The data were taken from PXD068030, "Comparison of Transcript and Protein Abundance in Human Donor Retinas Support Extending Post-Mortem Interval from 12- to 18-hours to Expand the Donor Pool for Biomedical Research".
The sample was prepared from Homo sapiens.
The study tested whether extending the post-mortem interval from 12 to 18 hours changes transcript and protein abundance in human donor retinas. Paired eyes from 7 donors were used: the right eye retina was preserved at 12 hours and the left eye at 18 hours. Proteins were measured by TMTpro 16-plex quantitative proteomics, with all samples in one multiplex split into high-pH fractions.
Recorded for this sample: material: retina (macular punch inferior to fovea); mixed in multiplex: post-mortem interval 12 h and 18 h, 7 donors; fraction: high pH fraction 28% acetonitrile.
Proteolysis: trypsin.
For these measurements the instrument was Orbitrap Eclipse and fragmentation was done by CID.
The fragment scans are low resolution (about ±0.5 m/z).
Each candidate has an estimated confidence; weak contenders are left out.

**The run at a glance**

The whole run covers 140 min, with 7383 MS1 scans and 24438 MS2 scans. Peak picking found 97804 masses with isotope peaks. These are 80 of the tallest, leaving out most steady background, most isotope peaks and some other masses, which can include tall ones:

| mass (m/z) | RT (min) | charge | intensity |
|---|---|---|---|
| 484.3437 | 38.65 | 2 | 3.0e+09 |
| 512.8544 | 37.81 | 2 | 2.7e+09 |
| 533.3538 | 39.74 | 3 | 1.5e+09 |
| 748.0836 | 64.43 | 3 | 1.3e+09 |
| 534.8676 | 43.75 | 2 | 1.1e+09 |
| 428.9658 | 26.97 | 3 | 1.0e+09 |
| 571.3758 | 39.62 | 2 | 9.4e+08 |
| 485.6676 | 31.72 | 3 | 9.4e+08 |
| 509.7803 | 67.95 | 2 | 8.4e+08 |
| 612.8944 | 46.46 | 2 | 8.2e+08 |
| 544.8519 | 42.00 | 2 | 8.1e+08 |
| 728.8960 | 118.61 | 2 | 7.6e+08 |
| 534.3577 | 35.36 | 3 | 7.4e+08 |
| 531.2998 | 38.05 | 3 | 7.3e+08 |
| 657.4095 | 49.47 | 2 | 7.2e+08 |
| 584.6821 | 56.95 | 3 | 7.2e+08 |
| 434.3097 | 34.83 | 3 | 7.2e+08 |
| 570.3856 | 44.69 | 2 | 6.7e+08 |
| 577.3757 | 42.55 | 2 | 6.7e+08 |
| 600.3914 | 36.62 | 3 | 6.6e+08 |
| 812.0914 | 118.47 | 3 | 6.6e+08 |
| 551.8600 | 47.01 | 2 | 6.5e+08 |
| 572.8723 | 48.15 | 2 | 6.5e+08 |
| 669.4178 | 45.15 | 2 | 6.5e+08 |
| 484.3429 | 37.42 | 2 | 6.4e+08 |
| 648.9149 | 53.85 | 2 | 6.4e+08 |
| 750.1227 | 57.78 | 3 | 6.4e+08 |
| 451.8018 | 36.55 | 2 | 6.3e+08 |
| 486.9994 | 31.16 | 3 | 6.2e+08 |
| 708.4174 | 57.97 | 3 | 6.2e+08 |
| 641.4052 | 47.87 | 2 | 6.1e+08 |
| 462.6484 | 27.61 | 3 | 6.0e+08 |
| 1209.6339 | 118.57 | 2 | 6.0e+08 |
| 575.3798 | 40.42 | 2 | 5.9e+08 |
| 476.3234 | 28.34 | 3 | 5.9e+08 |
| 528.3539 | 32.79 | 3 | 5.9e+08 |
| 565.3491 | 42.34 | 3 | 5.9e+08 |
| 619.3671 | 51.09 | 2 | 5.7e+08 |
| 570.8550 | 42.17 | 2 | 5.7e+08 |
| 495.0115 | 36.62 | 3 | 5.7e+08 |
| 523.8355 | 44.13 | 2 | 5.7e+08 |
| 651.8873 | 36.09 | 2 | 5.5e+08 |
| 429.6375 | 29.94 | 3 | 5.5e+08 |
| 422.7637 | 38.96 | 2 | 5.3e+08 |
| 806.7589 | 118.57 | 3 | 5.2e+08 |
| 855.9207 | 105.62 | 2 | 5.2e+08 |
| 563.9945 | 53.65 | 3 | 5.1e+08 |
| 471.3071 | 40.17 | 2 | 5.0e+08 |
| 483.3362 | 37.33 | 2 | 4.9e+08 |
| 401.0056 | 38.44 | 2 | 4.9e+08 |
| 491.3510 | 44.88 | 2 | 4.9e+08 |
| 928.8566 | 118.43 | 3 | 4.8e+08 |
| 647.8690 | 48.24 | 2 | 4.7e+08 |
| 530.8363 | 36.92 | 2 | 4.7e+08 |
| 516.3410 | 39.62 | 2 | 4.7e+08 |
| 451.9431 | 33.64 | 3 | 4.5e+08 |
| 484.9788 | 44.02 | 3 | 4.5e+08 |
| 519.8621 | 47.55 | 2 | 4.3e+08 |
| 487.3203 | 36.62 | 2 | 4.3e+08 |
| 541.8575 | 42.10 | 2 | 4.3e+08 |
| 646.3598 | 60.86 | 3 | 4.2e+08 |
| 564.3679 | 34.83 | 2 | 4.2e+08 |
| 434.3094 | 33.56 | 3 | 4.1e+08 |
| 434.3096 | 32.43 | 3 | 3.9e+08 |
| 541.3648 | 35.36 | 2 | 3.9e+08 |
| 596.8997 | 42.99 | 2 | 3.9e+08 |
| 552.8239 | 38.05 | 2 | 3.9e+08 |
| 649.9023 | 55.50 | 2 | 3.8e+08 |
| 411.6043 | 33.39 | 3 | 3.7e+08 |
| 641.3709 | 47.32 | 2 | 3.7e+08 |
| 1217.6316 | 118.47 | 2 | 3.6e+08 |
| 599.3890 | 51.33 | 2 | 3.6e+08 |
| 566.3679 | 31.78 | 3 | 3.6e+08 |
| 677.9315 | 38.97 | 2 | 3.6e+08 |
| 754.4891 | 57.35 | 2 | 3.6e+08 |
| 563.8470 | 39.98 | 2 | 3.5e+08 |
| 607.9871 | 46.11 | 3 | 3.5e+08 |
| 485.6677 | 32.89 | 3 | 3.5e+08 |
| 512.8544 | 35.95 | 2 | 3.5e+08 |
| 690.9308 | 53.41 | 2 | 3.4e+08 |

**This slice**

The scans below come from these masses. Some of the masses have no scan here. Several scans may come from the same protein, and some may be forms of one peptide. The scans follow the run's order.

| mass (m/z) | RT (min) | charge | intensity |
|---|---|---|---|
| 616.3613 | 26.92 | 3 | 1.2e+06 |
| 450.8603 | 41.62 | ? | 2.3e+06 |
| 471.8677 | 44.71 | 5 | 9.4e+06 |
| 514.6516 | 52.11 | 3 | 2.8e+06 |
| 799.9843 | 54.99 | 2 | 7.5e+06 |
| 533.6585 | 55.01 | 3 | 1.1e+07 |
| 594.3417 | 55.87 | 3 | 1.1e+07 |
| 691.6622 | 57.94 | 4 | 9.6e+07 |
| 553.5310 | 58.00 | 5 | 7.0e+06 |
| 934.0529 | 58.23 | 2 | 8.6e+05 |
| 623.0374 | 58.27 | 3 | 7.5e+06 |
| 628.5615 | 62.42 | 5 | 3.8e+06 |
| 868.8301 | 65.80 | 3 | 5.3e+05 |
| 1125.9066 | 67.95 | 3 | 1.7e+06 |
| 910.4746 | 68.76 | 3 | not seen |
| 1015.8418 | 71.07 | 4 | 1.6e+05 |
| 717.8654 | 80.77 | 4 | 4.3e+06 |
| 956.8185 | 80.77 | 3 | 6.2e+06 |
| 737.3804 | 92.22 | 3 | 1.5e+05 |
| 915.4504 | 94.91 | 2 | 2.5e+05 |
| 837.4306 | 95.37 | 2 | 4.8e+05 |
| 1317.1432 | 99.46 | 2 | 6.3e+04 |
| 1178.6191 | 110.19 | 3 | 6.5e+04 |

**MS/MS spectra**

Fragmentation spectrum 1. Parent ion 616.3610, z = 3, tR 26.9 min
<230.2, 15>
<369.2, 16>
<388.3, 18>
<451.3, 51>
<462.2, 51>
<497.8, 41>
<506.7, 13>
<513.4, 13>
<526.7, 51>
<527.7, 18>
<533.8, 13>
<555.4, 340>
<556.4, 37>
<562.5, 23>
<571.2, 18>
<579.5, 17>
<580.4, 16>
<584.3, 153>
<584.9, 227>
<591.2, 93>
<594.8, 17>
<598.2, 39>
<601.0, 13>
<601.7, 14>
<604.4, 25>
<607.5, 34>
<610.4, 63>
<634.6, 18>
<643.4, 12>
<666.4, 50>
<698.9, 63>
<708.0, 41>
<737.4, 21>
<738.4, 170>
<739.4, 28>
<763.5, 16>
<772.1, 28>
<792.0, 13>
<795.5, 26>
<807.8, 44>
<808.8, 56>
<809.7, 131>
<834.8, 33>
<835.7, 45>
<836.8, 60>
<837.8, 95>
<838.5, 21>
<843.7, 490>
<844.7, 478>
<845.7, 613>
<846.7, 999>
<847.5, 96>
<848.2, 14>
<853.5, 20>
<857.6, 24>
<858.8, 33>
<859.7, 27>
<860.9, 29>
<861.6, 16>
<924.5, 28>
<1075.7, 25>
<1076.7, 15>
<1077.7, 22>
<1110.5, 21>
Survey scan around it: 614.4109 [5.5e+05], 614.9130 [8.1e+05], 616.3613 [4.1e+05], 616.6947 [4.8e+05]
Explained peaks: y7^2 at 555.4, b5^2 at 591.2, b7^2 at 698.9, y1 at 451.3, y3 at 666.4, y5 at 924.5, y4 at 795.5, y7 at 1110.5, b1 at 737.4
Top hit: (+304.21)-K(+304.21)GEEESQK(+304.21), 90%
Protein: Arrestin-C (ARR3, P36575)

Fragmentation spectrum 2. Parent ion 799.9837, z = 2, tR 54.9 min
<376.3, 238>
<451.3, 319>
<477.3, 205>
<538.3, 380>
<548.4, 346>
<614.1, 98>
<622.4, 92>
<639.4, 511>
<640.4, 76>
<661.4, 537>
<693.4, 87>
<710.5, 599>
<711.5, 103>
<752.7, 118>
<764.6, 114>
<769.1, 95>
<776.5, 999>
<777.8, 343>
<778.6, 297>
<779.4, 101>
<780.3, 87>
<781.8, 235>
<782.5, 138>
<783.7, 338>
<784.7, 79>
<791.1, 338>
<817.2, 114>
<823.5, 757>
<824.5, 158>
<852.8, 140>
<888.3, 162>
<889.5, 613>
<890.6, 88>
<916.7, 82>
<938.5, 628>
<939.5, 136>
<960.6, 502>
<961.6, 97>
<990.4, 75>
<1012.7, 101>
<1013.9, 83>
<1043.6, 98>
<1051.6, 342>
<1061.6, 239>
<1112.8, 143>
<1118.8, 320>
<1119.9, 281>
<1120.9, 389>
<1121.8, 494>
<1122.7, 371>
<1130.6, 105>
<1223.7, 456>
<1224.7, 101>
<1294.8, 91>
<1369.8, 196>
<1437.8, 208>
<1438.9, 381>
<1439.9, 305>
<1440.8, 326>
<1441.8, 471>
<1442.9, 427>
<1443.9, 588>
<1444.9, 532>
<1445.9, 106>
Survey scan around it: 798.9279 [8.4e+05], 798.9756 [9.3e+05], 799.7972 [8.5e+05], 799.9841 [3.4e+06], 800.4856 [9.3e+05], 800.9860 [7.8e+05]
Explained peaks: b5 at 776.5, y5 at 823.5, y6 at 938.5, b6 at 889.5, y4 at 710.5, b4 at 661.4, y3 at 639.4, b7 at 960.6, y9 at 1223.7, y2 at 538.3, y8 at 1122.7, b3 at 548.4, y7 at 1051.6, parent-18^2 at 791.1, y1 at 451.3, b8 at 1061.6, b1 at 376.3, b2 at 477.3, y5 iso1 at 824.5, y6 iso1 at 939.5, b9-18 at 1130.6, y4 iso1 at 711.5, y9 iso1 at 1224.7, b8-18 at 1043.6, b7 iso1 at 961.6, y3-17 at 622.4, b6 iso1 at 890.6, y4-17 at 693.4, y3 iso1 at 640.4
Top hit: (+304.21)-ATAIDIATSK(+304.21), 99%
Protein: Heat shock 70 kDa protein 12A (HSPA12A, O43301)

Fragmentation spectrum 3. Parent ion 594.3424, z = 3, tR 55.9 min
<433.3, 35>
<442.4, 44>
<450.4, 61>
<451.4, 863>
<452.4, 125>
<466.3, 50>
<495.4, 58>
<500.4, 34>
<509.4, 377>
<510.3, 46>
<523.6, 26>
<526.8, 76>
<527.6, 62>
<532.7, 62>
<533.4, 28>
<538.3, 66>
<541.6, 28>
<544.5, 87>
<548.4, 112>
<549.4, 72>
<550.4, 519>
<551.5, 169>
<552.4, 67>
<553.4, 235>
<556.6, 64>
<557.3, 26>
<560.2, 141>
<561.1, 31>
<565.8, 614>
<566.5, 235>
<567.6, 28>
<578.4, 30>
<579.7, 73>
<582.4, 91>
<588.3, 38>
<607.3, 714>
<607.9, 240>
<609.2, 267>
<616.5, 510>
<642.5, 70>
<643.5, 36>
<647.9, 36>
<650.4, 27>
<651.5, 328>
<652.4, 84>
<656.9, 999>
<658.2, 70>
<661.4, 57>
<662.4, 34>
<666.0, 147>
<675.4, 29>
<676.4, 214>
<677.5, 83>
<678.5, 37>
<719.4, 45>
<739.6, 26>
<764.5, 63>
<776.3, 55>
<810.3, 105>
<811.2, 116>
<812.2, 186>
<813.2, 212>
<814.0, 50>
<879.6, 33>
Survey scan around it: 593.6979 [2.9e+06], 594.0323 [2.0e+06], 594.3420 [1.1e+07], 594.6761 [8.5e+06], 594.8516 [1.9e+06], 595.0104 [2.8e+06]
Explained peaks: b9-18^2 at 656.9, y1 at 451.4, b7^2 at 565.8, y2 at 550.4, b8^2 at 616.5, b6^2 at 509.4, y3 at 651.5, y7^2 at 553.4, b3 at 676.4, y2 iso1 at 551.5, b9^2 at 666.0, y1 iso1 at 452.4, y7-18^2 at 544.5, y3 iso1 at 652.4, b3 iso1 at 677.5, y4 at 764.5, b1 at 442.4, y5 at 879.6
Top hit: (+304.21)-HFSPEDLTVK(+304.21), 99%
Protein: Alpha-crystallin A chain (CRYAA, P02489)

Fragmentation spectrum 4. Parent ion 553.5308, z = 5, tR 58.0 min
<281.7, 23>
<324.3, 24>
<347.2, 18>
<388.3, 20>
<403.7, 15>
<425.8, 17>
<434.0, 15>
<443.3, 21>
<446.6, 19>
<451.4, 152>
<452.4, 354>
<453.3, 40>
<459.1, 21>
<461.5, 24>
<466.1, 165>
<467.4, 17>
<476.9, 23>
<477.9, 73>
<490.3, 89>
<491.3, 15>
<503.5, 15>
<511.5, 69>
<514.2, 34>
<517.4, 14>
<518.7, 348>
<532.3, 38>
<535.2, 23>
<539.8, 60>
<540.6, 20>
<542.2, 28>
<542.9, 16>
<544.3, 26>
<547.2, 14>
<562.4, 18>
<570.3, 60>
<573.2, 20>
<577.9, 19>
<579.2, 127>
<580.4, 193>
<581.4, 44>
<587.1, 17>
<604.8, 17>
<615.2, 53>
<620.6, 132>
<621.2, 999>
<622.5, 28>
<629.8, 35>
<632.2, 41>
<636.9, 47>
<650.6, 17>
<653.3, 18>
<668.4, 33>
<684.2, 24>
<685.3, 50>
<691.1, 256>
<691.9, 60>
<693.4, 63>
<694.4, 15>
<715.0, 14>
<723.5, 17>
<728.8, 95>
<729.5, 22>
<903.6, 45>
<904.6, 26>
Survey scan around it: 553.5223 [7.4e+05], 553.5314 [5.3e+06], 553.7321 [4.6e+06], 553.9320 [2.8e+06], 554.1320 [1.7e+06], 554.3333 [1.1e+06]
Explained peaks: b7^3 at 621.2, y5^2 at 452.4, b9^3 at 691.1, y2 at 580.4, y1 at 451.4, b10^3 at 728.8, b3^2 at 490.3, y3 at 693.4, y5 at 903.6, y2 iso1 at 581.4, y6^2 at 668.4, y5 iso1 at 904.6, y3 iso1 at 694.4
Top hit: (+304.21)-LK(+304.21)EC(+57.02)C(+57.02)EK(+304.21)PLLEK(+304.21), 99%
Protein: Albumin (ALB, P02768)

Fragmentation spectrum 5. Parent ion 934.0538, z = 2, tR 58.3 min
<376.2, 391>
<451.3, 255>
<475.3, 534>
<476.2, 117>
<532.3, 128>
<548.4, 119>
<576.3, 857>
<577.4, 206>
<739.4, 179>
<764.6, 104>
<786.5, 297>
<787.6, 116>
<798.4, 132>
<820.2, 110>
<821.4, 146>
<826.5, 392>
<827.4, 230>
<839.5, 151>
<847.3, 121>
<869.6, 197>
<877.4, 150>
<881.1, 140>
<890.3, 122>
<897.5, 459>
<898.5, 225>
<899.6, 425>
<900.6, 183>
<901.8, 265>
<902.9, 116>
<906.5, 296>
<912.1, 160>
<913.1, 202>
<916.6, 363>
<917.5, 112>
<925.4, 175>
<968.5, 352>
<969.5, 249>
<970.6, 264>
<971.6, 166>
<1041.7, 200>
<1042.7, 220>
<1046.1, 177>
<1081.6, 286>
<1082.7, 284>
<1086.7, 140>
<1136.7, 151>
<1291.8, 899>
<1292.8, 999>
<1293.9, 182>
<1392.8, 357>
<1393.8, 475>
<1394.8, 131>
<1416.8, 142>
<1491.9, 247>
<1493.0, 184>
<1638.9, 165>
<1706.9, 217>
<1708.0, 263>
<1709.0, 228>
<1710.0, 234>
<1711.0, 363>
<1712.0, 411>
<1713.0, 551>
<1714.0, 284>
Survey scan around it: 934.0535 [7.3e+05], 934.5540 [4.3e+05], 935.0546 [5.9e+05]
Explained peaks: y9 at 1291.8, b3 at 576.3, b2 at 475.3, y5 at 897.5, b6 at 899.6, y4 at 826.5, b1 at 376.2, y10 at 1392.8, y6 at 968.5, b5 at 786.5, y7 at 1081.6, b7 at 970.6, y1 at 451.3, y6 iso1 at 969.5, y11 at 1491.9, y4 iso1 at 827.4, y5 iso1 at 898.5, b3 iso1 at 577.4, b8 at 1041.7, y11 iso1 at 1493.0, b6 iso1 at 900.6, y3 at 739.4, parent-18^2 at 925.4, b7 iso1 at 971.6, b11 at 1416.8, a3 at 548.4, b2 iso1 at 476.2, b5 iso1 at 787.6
Top hit: (+304.21)-AVTPILAASC(+57.02)QK(+304.21), 99%
Protein: Arrestin-C (ARR3, P36575)

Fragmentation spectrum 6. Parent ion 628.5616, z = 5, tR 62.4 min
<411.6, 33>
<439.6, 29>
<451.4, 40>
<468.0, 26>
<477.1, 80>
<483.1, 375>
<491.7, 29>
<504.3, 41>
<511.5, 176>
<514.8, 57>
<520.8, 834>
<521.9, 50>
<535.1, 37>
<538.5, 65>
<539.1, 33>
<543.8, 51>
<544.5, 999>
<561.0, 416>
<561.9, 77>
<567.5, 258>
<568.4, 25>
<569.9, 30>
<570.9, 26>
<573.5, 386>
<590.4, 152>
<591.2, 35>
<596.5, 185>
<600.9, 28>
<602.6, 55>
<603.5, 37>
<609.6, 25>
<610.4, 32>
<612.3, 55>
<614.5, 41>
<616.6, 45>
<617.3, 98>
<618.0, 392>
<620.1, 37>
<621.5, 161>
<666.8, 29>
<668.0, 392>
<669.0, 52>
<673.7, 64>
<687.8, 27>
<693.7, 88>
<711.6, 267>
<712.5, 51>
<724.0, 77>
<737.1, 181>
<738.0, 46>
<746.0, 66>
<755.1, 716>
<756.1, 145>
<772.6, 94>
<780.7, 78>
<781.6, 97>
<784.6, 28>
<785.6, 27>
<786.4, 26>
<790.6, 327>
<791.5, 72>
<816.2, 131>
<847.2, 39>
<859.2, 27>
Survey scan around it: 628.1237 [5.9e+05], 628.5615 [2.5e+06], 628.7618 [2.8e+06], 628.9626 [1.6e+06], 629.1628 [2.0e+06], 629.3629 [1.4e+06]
Explained peaks: y11^2 at 755.1, y7^2 at 561.0, b10^3 at 573.5, y12^2 at 790.6, y10^2 or b14^3 at 711.6, b9^2 at 816.2, y8^2 at 617.3, y12-18^2 at 781.6, y1 at 451.4
Top hit: (+304.21)-LK(+304.21)HEDTNLASSTIIRPGMDK(+304.21), 99%
Protein: Arrestin-C (ARR3, P36575)

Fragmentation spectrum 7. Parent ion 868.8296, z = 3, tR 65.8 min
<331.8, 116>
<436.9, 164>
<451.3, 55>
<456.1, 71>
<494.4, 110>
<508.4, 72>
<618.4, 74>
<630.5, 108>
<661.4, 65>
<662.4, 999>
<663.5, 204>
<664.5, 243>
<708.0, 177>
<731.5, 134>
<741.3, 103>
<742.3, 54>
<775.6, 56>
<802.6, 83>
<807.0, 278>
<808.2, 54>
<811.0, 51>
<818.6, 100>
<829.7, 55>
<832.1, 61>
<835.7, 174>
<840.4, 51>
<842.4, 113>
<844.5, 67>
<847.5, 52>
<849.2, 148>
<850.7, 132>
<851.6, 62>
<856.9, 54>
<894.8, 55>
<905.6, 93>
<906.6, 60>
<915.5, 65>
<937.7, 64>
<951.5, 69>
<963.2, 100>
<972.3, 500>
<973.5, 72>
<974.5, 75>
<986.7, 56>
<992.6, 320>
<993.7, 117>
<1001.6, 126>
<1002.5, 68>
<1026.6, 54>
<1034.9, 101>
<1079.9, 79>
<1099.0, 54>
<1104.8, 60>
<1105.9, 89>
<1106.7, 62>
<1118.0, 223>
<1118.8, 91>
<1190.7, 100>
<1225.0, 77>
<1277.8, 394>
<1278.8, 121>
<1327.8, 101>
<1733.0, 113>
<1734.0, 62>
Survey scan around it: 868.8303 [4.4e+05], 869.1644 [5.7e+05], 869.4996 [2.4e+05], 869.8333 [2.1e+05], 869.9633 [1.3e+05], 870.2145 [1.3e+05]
Explained peaks: y4 at 662.4, b16^2 at 972.3, b10 at 1277.8, b7 at 992.6, y13^2 at 807.0, y10^2 at 664.5, y4 iso1 at 663.5, y11^2 at 708.0, y6^2 at 436.9, b4 at 731.5, y14^2 at 850.7, y7 at 1001.6, b10 iso1 at 1278.8, b7 iso1 at 993.7, y4^2 at 331.8, b14 at 1733.0, b10-18^2 at 630.5, y10 at 1327.8, b9 at 1190.7, b5 at 818.6, b16-18^2 at 963.2, b6 at 905.6, b13^2 at 802.6, b7-18 at 974.5, b3 at 618.4, y2 at 508.4, y7 iso1 at 1002.5, b15^2 at 915.5, y16^2 at 937.7, b14 iso1 at 1734.0, y5 at 775.6, y1 at 451.3
Top hit: (+304.21)-TLVLSSSPTSPTQEPLPGGK(+304.21), 99%
Protein: Rab-3A-interacting protein (RAB3IP, Q96QF0)

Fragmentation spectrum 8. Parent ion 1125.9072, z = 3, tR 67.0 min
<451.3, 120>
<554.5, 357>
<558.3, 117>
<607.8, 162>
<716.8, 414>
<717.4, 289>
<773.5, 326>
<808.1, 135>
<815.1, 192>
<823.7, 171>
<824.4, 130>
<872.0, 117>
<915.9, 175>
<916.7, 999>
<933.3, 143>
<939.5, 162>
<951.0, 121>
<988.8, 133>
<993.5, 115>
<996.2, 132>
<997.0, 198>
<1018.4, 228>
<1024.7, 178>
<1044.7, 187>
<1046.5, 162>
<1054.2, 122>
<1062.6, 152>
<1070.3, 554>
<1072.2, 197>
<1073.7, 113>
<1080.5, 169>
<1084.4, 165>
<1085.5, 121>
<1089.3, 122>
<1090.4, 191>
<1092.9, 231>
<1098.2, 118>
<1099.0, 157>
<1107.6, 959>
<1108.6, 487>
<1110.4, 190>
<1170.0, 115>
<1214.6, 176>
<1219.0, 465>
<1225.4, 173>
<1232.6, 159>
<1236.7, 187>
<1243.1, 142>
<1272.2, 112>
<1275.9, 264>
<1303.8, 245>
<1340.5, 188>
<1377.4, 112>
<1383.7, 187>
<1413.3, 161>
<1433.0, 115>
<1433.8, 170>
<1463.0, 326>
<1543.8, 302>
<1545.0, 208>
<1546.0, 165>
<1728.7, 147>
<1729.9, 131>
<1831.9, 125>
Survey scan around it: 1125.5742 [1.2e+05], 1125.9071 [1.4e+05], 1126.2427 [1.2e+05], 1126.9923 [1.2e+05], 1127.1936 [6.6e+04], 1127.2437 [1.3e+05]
Explained peaks: b14^2 at 916.7, y7 at 1107.6, b16^2 at 1070.3, y7 iso1 at 1108.6, b19^2 at 1219.0, b10^2 at 716.8, y7^2 at 554.5, b11^2 at 773.5, b23^2 at 1463.0, y10 at 1543.8, b20^2 at 1275.9, b9 at 1303.8, y10 iso1 at 1545.0, y16^2 at 1072.2, b12-18^2 at 815.1, y9 at 1383.7, y8 at 1236.7, b8-18 at 1214.6, y5 at 939.5, b6 at 1046.5, b22^2 at 1413.3, b8 at 1232.6, y11^2 at 808.1, b12^2 at 824.4, b14 at 1831.9, y1 at 451.3, b13-18^2 at 872.0
Top hit: (+304.21)-AYHEQLSVAEITNAC(+57.02)FEPANQM(+15.99)VK(+304.21) selected as M+1, 90%
Protein: Tubulin alpha-1A chain (TUBA1A, Q71U36) (or a close relative)

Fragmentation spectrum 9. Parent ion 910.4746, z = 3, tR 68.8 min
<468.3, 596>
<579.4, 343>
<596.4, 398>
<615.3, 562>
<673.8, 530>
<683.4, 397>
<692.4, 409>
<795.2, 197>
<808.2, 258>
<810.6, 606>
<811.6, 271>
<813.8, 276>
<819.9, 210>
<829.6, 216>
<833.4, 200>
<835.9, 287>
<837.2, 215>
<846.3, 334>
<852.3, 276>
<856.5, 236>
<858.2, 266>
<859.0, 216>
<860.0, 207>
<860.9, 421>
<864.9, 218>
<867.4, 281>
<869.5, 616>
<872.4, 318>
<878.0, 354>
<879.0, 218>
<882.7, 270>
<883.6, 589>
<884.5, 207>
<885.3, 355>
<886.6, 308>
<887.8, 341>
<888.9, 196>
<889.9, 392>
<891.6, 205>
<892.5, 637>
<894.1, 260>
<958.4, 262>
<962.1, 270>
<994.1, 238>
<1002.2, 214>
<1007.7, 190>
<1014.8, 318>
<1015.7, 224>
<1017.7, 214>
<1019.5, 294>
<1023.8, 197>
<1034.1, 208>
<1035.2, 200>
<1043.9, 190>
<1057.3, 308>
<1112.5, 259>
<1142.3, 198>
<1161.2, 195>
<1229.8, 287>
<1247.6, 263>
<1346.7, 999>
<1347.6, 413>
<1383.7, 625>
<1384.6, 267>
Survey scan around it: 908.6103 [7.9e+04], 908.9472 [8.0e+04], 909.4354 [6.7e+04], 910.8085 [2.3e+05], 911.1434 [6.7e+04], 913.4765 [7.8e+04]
Explained peaks: b11 at 1346.7, y14 at 1383.7, y4 at 468.3, y8 at 883.6, b11 iso1 at 1347.6, y14^2 at 692.4, y5 at 596.4, y6 at 683.4, b23^2 at 1229.8, b15-18^2 at 835.9, y14 iso1 at 1384.6, b10 at 1247.6, y11 at 1112.5, y18^2 at 856.5, y8 iso1 at 884.5
Top hit: (+304.21)-SSFSFSAGTAVPSSASASLSQPVPR, 90%
Protein: Lysine-specific demethylase RSBN1L (RSBN1L, Q6PCB5)

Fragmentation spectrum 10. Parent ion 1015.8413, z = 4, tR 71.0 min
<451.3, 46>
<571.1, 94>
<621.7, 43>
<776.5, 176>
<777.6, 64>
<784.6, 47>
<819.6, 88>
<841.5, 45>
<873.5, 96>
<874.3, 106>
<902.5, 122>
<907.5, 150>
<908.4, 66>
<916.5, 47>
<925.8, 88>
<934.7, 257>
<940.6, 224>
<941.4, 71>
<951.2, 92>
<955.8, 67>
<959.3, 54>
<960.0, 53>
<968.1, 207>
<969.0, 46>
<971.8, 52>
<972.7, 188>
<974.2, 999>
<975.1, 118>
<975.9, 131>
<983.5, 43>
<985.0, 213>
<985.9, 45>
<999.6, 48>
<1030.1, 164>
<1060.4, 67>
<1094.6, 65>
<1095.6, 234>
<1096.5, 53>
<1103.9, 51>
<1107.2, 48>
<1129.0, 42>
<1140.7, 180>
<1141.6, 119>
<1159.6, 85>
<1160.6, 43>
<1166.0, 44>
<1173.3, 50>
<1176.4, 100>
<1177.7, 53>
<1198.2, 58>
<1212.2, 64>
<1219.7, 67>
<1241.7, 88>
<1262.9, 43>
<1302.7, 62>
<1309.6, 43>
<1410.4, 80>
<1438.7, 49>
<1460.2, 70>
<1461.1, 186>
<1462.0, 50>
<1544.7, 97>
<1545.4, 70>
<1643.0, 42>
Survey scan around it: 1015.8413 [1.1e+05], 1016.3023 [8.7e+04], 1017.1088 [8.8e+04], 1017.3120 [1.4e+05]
Explained peaks: b19^3 at 974.2, b23^3 at 1095.6, b18^3 at 940.6, y6 at 972.7, y8 at 1140.7, y4 at 776.5, b21^3 at 1030.1, b17^3 at 907.5, y15-18^2 at 902.5, y8 iso1 at 1141.6, b13^2 at 1176.4, b21^2 at 1544.7, b16^3 at 873.5, y8^2 at 571.1, y9 at 1241.7, b9^2 at 819.6, y4 iso1 at 777.6, y1 at 451.3
Top hit: (+304.21)-AESK(+304.21)PEEEEPAK(+304.21)LPAVTVTPAPVPDIK(+304.21) selected as M+1, 90%
Protein: Sodium/potassium/calcium exchanger 1 (SLC24A1, O60721)

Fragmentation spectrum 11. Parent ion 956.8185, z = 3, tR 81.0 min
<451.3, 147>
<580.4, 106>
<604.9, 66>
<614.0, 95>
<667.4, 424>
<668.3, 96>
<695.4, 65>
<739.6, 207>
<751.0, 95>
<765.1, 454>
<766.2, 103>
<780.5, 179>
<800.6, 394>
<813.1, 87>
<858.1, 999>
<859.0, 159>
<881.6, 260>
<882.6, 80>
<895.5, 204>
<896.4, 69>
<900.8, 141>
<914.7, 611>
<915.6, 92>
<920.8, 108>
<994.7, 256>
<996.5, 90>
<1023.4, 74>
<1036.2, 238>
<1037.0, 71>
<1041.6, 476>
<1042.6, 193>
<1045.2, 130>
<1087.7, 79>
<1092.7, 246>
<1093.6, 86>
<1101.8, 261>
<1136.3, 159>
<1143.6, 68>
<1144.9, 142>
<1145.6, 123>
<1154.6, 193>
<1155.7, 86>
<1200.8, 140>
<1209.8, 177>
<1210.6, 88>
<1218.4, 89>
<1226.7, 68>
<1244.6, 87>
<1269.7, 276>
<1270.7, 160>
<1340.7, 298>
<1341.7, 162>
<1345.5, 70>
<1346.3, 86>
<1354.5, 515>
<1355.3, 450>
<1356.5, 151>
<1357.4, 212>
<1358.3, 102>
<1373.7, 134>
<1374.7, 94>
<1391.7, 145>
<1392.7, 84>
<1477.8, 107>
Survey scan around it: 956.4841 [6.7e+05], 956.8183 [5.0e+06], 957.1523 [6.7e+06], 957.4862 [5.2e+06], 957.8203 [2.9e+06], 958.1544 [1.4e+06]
Explained peaks: b12^2 at 858.1, b13^2 at 914.7, y6 at 1041.6, b10^2 at 765.1, y3 at 667.4, b11^2 at 800.6, y9 at 1340.7, y8 at 1269.7, b16^2 at 1101.8, y5 at 881.6, b14^2 at 994.7, b16-18^2 at 1092.7, b15-18^2 at 1036.2, y10^2 at 739.6, b5 at 895.5, y6 iso1 at 1042.6, y7 at 1154.6, y4 at 780.5, y9 iso1 at 1341.7, y8 iso1 at 1270.7, y1 at 451.3, b9 at 1391.7, y17^2 or b17^2 at 1144.9, b18-18^2 at 1200.8, b9-18 at 1373.7, b15^2 at 1045.2, y10 at 1477.8, y2 at 580.4, y3 iso1 at 668.3, b9-18 iso1 at 1374.7, b6 at 996.5, y18^2 at 1218.4, b8 at 1244.6, y11^2 at 813.1, y7 iso1 at 1155.7, b9 iso1 at 1392.7, y5 iso1 at 882.6, y16^2 at 1087.7, b5 iso1 at 896.4, b7 at 1143.6, b8-18 at 1226.7, b3 at 695.4
Top hit: (+304.21)-EFNAETFTFHADIC(+57.02)TLSEK(+304.21), 99%
Protein: Albumin (ALB, P02768)

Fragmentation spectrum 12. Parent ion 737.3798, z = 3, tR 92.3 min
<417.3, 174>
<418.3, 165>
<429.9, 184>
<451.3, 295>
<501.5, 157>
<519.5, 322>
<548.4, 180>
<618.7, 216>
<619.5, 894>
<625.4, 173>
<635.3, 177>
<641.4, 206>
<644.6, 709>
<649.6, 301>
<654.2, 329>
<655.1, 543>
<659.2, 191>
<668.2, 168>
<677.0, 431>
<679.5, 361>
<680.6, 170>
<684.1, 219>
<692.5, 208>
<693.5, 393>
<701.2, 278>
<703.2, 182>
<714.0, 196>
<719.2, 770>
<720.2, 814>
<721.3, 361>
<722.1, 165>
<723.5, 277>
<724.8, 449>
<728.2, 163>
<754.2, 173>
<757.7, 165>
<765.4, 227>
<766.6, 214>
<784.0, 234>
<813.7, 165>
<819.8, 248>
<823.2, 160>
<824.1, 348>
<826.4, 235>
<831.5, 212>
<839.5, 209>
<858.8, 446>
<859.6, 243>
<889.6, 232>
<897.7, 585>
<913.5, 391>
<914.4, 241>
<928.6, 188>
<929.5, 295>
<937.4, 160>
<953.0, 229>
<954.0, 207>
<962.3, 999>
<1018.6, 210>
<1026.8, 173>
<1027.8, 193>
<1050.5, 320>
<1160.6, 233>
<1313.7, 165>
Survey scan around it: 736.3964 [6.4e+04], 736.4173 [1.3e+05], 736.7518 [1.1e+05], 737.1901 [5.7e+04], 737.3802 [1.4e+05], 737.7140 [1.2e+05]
Explained peaks: b14^2 at 962.3, b13^2 at 897.7, b5 at 858.8, y11^2 at 677.0, y7 at 913.5, y5 at 679.5, b2 at 519.5, y8 at 1050.5, b9^2 at 649.6, b6 at 929.5, b5 iso1 at 859.6, y7 iso1 at 914.4, y6 at 826.4, b8 at 1160.6, b10-18^2 at 684.1, b15^2 at 1018.6, y10^2 at 641.4, y3 at 417.3, y5 iso1 at 680.6, b11-18^2 at 757.7
Top hit: (+304.21)-LTPLEAC(+57.02)AHSFFDELR, 99%
Protein: Glycogen synthase kinase-3 beta (GSK3B, P49841)

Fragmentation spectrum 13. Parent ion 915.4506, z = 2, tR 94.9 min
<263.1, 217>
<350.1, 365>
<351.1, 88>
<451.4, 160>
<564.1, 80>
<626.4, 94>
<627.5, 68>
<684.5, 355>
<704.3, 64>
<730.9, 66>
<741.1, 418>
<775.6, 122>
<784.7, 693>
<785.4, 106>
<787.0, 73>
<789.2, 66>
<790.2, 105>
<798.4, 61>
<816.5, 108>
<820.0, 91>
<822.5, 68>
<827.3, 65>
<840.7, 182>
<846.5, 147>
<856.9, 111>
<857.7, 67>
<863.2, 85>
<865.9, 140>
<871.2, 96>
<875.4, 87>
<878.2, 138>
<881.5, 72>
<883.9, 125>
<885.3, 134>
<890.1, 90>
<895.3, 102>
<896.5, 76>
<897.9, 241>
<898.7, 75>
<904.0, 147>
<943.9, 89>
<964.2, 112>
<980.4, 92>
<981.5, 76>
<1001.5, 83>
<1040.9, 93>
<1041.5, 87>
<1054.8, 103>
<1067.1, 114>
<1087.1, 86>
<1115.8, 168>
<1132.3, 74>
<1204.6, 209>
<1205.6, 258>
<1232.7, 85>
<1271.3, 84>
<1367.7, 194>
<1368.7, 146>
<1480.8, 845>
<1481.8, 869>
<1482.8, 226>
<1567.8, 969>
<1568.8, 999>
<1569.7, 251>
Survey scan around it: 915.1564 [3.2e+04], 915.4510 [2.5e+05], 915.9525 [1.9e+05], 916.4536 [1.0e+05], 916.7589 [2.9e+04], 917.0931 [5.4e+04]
Explained peaks: b11 iso1 at 1568.8, b11 at 1567.8, b10 iso1 at 1481.8, b10 at 1480.8, y3 at 350.1, y2 at 263.1, b8 at 1204.6, b9 at 1367.7, b9 iso1 at 1368.7, y5 at 626.4, y3 iso1 at 351.1, b7 at 1041.5
Top hit: (+304.21)-LGDSSNYYYISPF, 99%
Protein: Rab-3A-interacting protein (RAB3IP, Q96QF0)

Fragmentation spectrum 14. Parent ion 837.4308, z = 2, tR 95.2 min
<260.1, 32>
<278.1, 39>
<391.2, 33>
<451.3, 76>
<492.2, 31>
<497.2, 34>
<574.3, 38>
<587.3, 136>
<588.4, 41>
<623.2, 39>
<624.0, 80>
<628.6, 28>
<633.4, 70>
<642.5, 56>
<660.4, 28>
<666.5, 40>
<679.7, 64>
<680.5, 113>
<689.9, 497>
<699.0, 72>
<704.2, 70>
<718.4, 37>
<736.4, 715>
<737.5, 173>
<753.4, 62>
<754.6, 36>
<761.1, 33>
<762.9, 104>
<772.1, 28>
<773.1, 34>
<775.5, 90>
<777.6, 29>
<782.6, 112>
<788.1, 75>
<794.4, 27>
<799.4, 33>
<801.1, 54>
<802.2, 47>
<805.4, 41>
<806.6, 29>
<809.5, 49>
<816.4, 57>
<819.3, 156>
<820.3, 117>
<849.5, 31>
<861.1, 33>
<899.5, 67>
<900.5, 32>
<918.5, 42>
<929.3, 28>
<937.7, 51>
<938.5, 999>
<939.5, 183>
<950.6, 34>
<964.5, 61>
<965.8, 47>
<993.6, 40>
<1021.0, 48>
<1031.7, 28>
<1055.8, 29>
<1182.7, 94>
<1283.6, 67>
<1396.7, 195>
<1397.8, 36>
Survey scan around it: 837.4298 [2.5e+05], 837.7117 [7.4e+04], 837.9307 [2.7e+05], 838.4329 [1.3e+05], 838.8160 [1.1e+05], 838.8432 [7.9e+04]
Explained peaks: b6 at 938.5, y6 at 736.4, b10 at 1396.7, b6 iso1 at 939.5, y6 iso1 at 737.5, b8 at 1182.7, b5 at 775.5, b9 at 1283.6, y7 at 899.5, y2 at 278.1, y6-18 at 718.4, b10 iso1 at 1397.8, y3 at 391.2, y2-18 at 260.1, y7 iso1 at 900.5, y4 at 492.2
Top hit: (+304.21)-LGDNAYPFTLQM, 99%
Protein: Arrestin-C (ARR3, P36575)

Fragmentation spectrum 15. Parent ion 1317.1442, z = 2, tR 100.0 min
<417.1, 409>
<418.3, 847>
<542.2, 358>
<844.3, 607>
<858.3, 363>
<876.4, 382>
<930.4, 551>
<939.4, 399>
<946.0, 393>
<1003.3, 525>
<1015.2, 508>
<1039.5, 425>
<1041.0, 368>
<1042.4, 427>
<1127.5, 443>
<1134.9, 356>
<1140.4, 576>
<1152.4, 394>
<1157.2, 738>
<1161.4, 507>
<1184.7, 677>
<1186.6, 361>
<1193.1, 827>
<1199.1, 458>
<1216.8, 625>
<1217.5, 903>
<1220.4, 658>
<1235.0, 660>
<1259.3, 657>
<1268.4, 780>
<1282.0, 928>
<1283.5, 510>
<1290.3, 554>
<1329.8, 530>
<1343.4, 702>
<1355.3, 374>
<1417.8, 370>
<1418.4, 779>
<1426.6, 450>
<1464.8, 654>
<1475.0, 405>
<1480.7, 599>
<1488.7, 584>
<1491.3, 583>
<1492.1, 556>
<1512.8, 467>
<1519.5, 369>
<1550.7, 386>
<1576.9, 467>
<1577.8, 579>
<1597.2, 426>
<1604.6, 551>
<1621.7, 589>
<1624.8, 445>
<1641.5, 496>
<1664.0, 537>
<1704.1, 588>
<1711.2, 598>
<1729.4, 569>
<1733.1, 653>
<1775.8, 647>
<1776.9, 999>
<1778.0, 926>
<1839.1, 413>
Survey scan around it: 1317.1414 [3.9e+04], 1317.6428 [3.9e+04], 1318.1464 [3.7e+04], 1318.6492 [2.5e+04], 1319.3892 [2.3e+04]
Explained peaks: b14 at 1776.9, b14 iso1 at 1778.0, y11 at 1217.5, b1 at 418.3, b9 at 1216.8, y14 at 1488.7, b6 at 930.4, b10 at 1329.8, b12 at 1576.9, y13 at 1417.8
Top hit: (+304.21)-LPSNVDQSALSC(+57.02)SLSADGM(+15.99)LTF, 70%
Protein: Alpha-crystallin A chain (CRYAA, P02489), if the peptide is right

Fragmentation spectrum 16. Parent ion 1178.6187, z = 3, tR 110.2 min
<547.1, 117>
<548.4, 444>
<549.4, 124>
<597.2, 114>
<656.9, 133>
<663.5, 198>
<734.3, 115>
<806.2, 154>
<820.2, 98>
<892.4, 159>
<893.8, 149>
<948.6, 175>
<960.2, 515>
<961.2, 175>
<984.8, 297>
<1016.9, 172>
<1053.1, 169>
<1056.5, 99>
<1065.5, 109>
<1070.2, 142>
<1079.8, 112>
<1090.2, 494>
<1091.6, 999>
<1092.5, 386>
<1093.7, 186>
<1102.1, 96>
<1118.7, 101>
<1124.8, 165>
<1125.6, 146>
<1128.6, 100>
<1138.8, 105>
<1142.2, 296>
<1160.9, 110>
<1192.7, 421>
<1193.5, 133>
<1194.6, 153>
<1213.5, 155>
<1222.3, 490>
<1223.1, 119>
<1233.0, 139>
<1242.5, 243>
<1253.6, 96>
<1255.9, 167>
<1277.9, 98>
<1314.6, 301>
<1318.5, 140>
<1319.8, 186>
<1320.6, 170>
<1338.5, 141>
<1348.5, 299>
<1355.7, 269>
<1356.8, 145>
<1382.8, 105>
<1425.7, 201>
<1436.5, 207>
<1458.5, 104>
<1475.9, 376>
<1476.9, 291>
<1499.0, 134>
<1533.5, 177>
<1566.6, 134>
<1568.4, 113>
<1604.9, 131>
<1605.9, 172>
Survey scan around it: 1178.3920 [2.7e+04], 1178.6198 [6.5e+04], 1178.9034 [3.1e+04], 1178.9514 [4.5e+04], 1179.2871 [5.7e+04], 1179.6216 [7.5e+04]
Explained peaks: y7 at 1091.6, b15^2 at 960.2, b17^2 at 1090.2, b19^2 at 1222.3, y2 at 548.4, y8 at 1192.7, y7 iso1 at 1092.5, b11 at 1475.9, b11 iso1 at 1476.9, y9 at 1355.7, b23^2 at 1436.5, y3 at 663.5, b9 at 1319.8, b25-18^2 at 1533.5, b6 at 948.6, b16^2 at 1016.9, y9 iso1 at 1356.8, y8 iso1 at 1193.5, b12 at 1604.9, y2 iso1 at 549.4, y16^2 at 1079.8
Top hit: (+304.21)-VFQGVLELEGVEGQELFYTPEMADPK(+304.21), 90%
Protein: Agrin (AGRN, O00468)

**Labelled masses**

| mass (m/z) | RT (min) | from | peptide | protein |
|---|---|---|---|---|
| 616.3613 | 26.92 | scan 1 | (+304.21)-K(+304.21)GEEESQK(+304.21) | ARR3 |
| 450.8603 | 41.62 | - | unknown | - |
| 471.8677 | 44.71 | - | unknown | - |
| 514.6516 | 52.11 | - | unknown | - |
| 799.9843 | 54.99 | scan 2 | (+304.21)-ATAIDIATSK(+304.21) | HSPA12A |
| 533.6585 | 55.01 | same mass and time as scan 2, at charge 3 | (+304.21)-ATAIDIATSK(+304.21) | HSPA12A |
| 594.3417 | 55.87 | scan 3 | (+304.21)-HFSPEDLTVK(+304.21) | CRYAA |
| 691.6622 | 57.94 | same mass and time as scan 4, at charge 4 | (+304.21)-LK(+304.21)EC(+57.02)C(+57.02)EK(+304.21)PLLEK(+304.21) | ALB |
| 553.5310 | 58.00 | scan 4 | (+304.21)-LK(+304.21)EC(+57.02)C(+57.02)EK(+304.21)PLLEK(+304.21) | ALB |
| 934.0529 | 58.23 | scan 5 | (+304.21)-AVTPILAASC(+57.02)QK(+304.21) | ARR3 |
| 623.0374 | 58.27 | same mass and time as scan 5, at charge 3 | (+304.21)-AVTPILAASC(+57.02)QK(+304.21) | ARR3 |
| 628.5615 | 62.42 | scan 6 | (+304.21)-LK(+304.21)HEDTNLASSTIIRPGMDK(+304.21) | ARR3 |
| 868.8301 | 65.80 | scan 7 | (+304.21)-TLVLSSSPTSPTQEPLPGGK(+304.21) | RAB3IP |
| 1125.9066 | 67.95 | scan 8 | (+304.21)-AYHEQLSVAEITNAC(+57.02)FEPANQM(+15.99)VK(+304.21) selected as M+1 | TUBA1A (or a close relative) |
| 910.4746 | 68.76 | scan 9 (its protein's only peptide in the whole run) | (+304.21)-SSFSFSAGTAVPSSASASLSQPVPR | RSBN1L (rests on one peptide) |
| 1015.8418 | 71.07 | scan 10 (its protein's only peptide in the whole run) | (+304.21)-AESK(+304.21)PEEEEPAK(+304.21)LPAVTVTPAPVPDIK(+304.21) selected as M+1 | SLC24A1 (rests on one peptide) |
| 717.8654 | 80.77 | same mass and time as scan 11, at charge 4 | (+304.21)-EFNAETFTFHADIC(+57.02)TLSEK(+304.21) | ALB |
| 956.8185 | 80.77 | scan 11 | (+304.21)-EFNAETFTFHADIC(+57.02)TLSEK(+304.21) | ALB |
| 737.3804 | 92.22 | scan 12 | (+304.21)-LTPLEAC(+57.02)AHSFFDELR | GSK3B |
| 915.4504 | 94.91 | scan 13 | (+304.21)-LGDSSNYYYISPF | RAB3IP |
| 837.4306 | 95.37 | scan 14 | (+304.21)-LGDNAYPFTLQM | ARR3 |
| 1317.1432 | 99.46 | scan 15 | (+304.21)-LPSNVDQSALSC(+57.02)SLSADGM(+15.99)LTF (uncertain) | CRYAA, if the peptide is right |
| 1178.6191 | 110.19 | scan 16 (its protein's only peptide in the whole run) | (+304.21)-VFQGVLELEGVEGQELFYTPEMADPK(+304.21) | AGRN (rests on one peptide) |

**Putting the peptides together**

- Scans 1, 5, 6 and 14: 4 peptides of Arrestin-C (ARR3, P36575). These scans cover residues 105-116, 270-281, 290-309 and 371-378 of its 388 residues.
- Scans 4 and 11: 2 peptides of Albumin (ALB, P02768). These scans cover residues 299-310 and 525-543 of its 609 residues.
- Scans 7 and 13: 2 peptides of Rab-3A-interacting protein (RAB3IP, Q96QF0). These scans cover residues 257-276 and 410-422 of its 476 residues.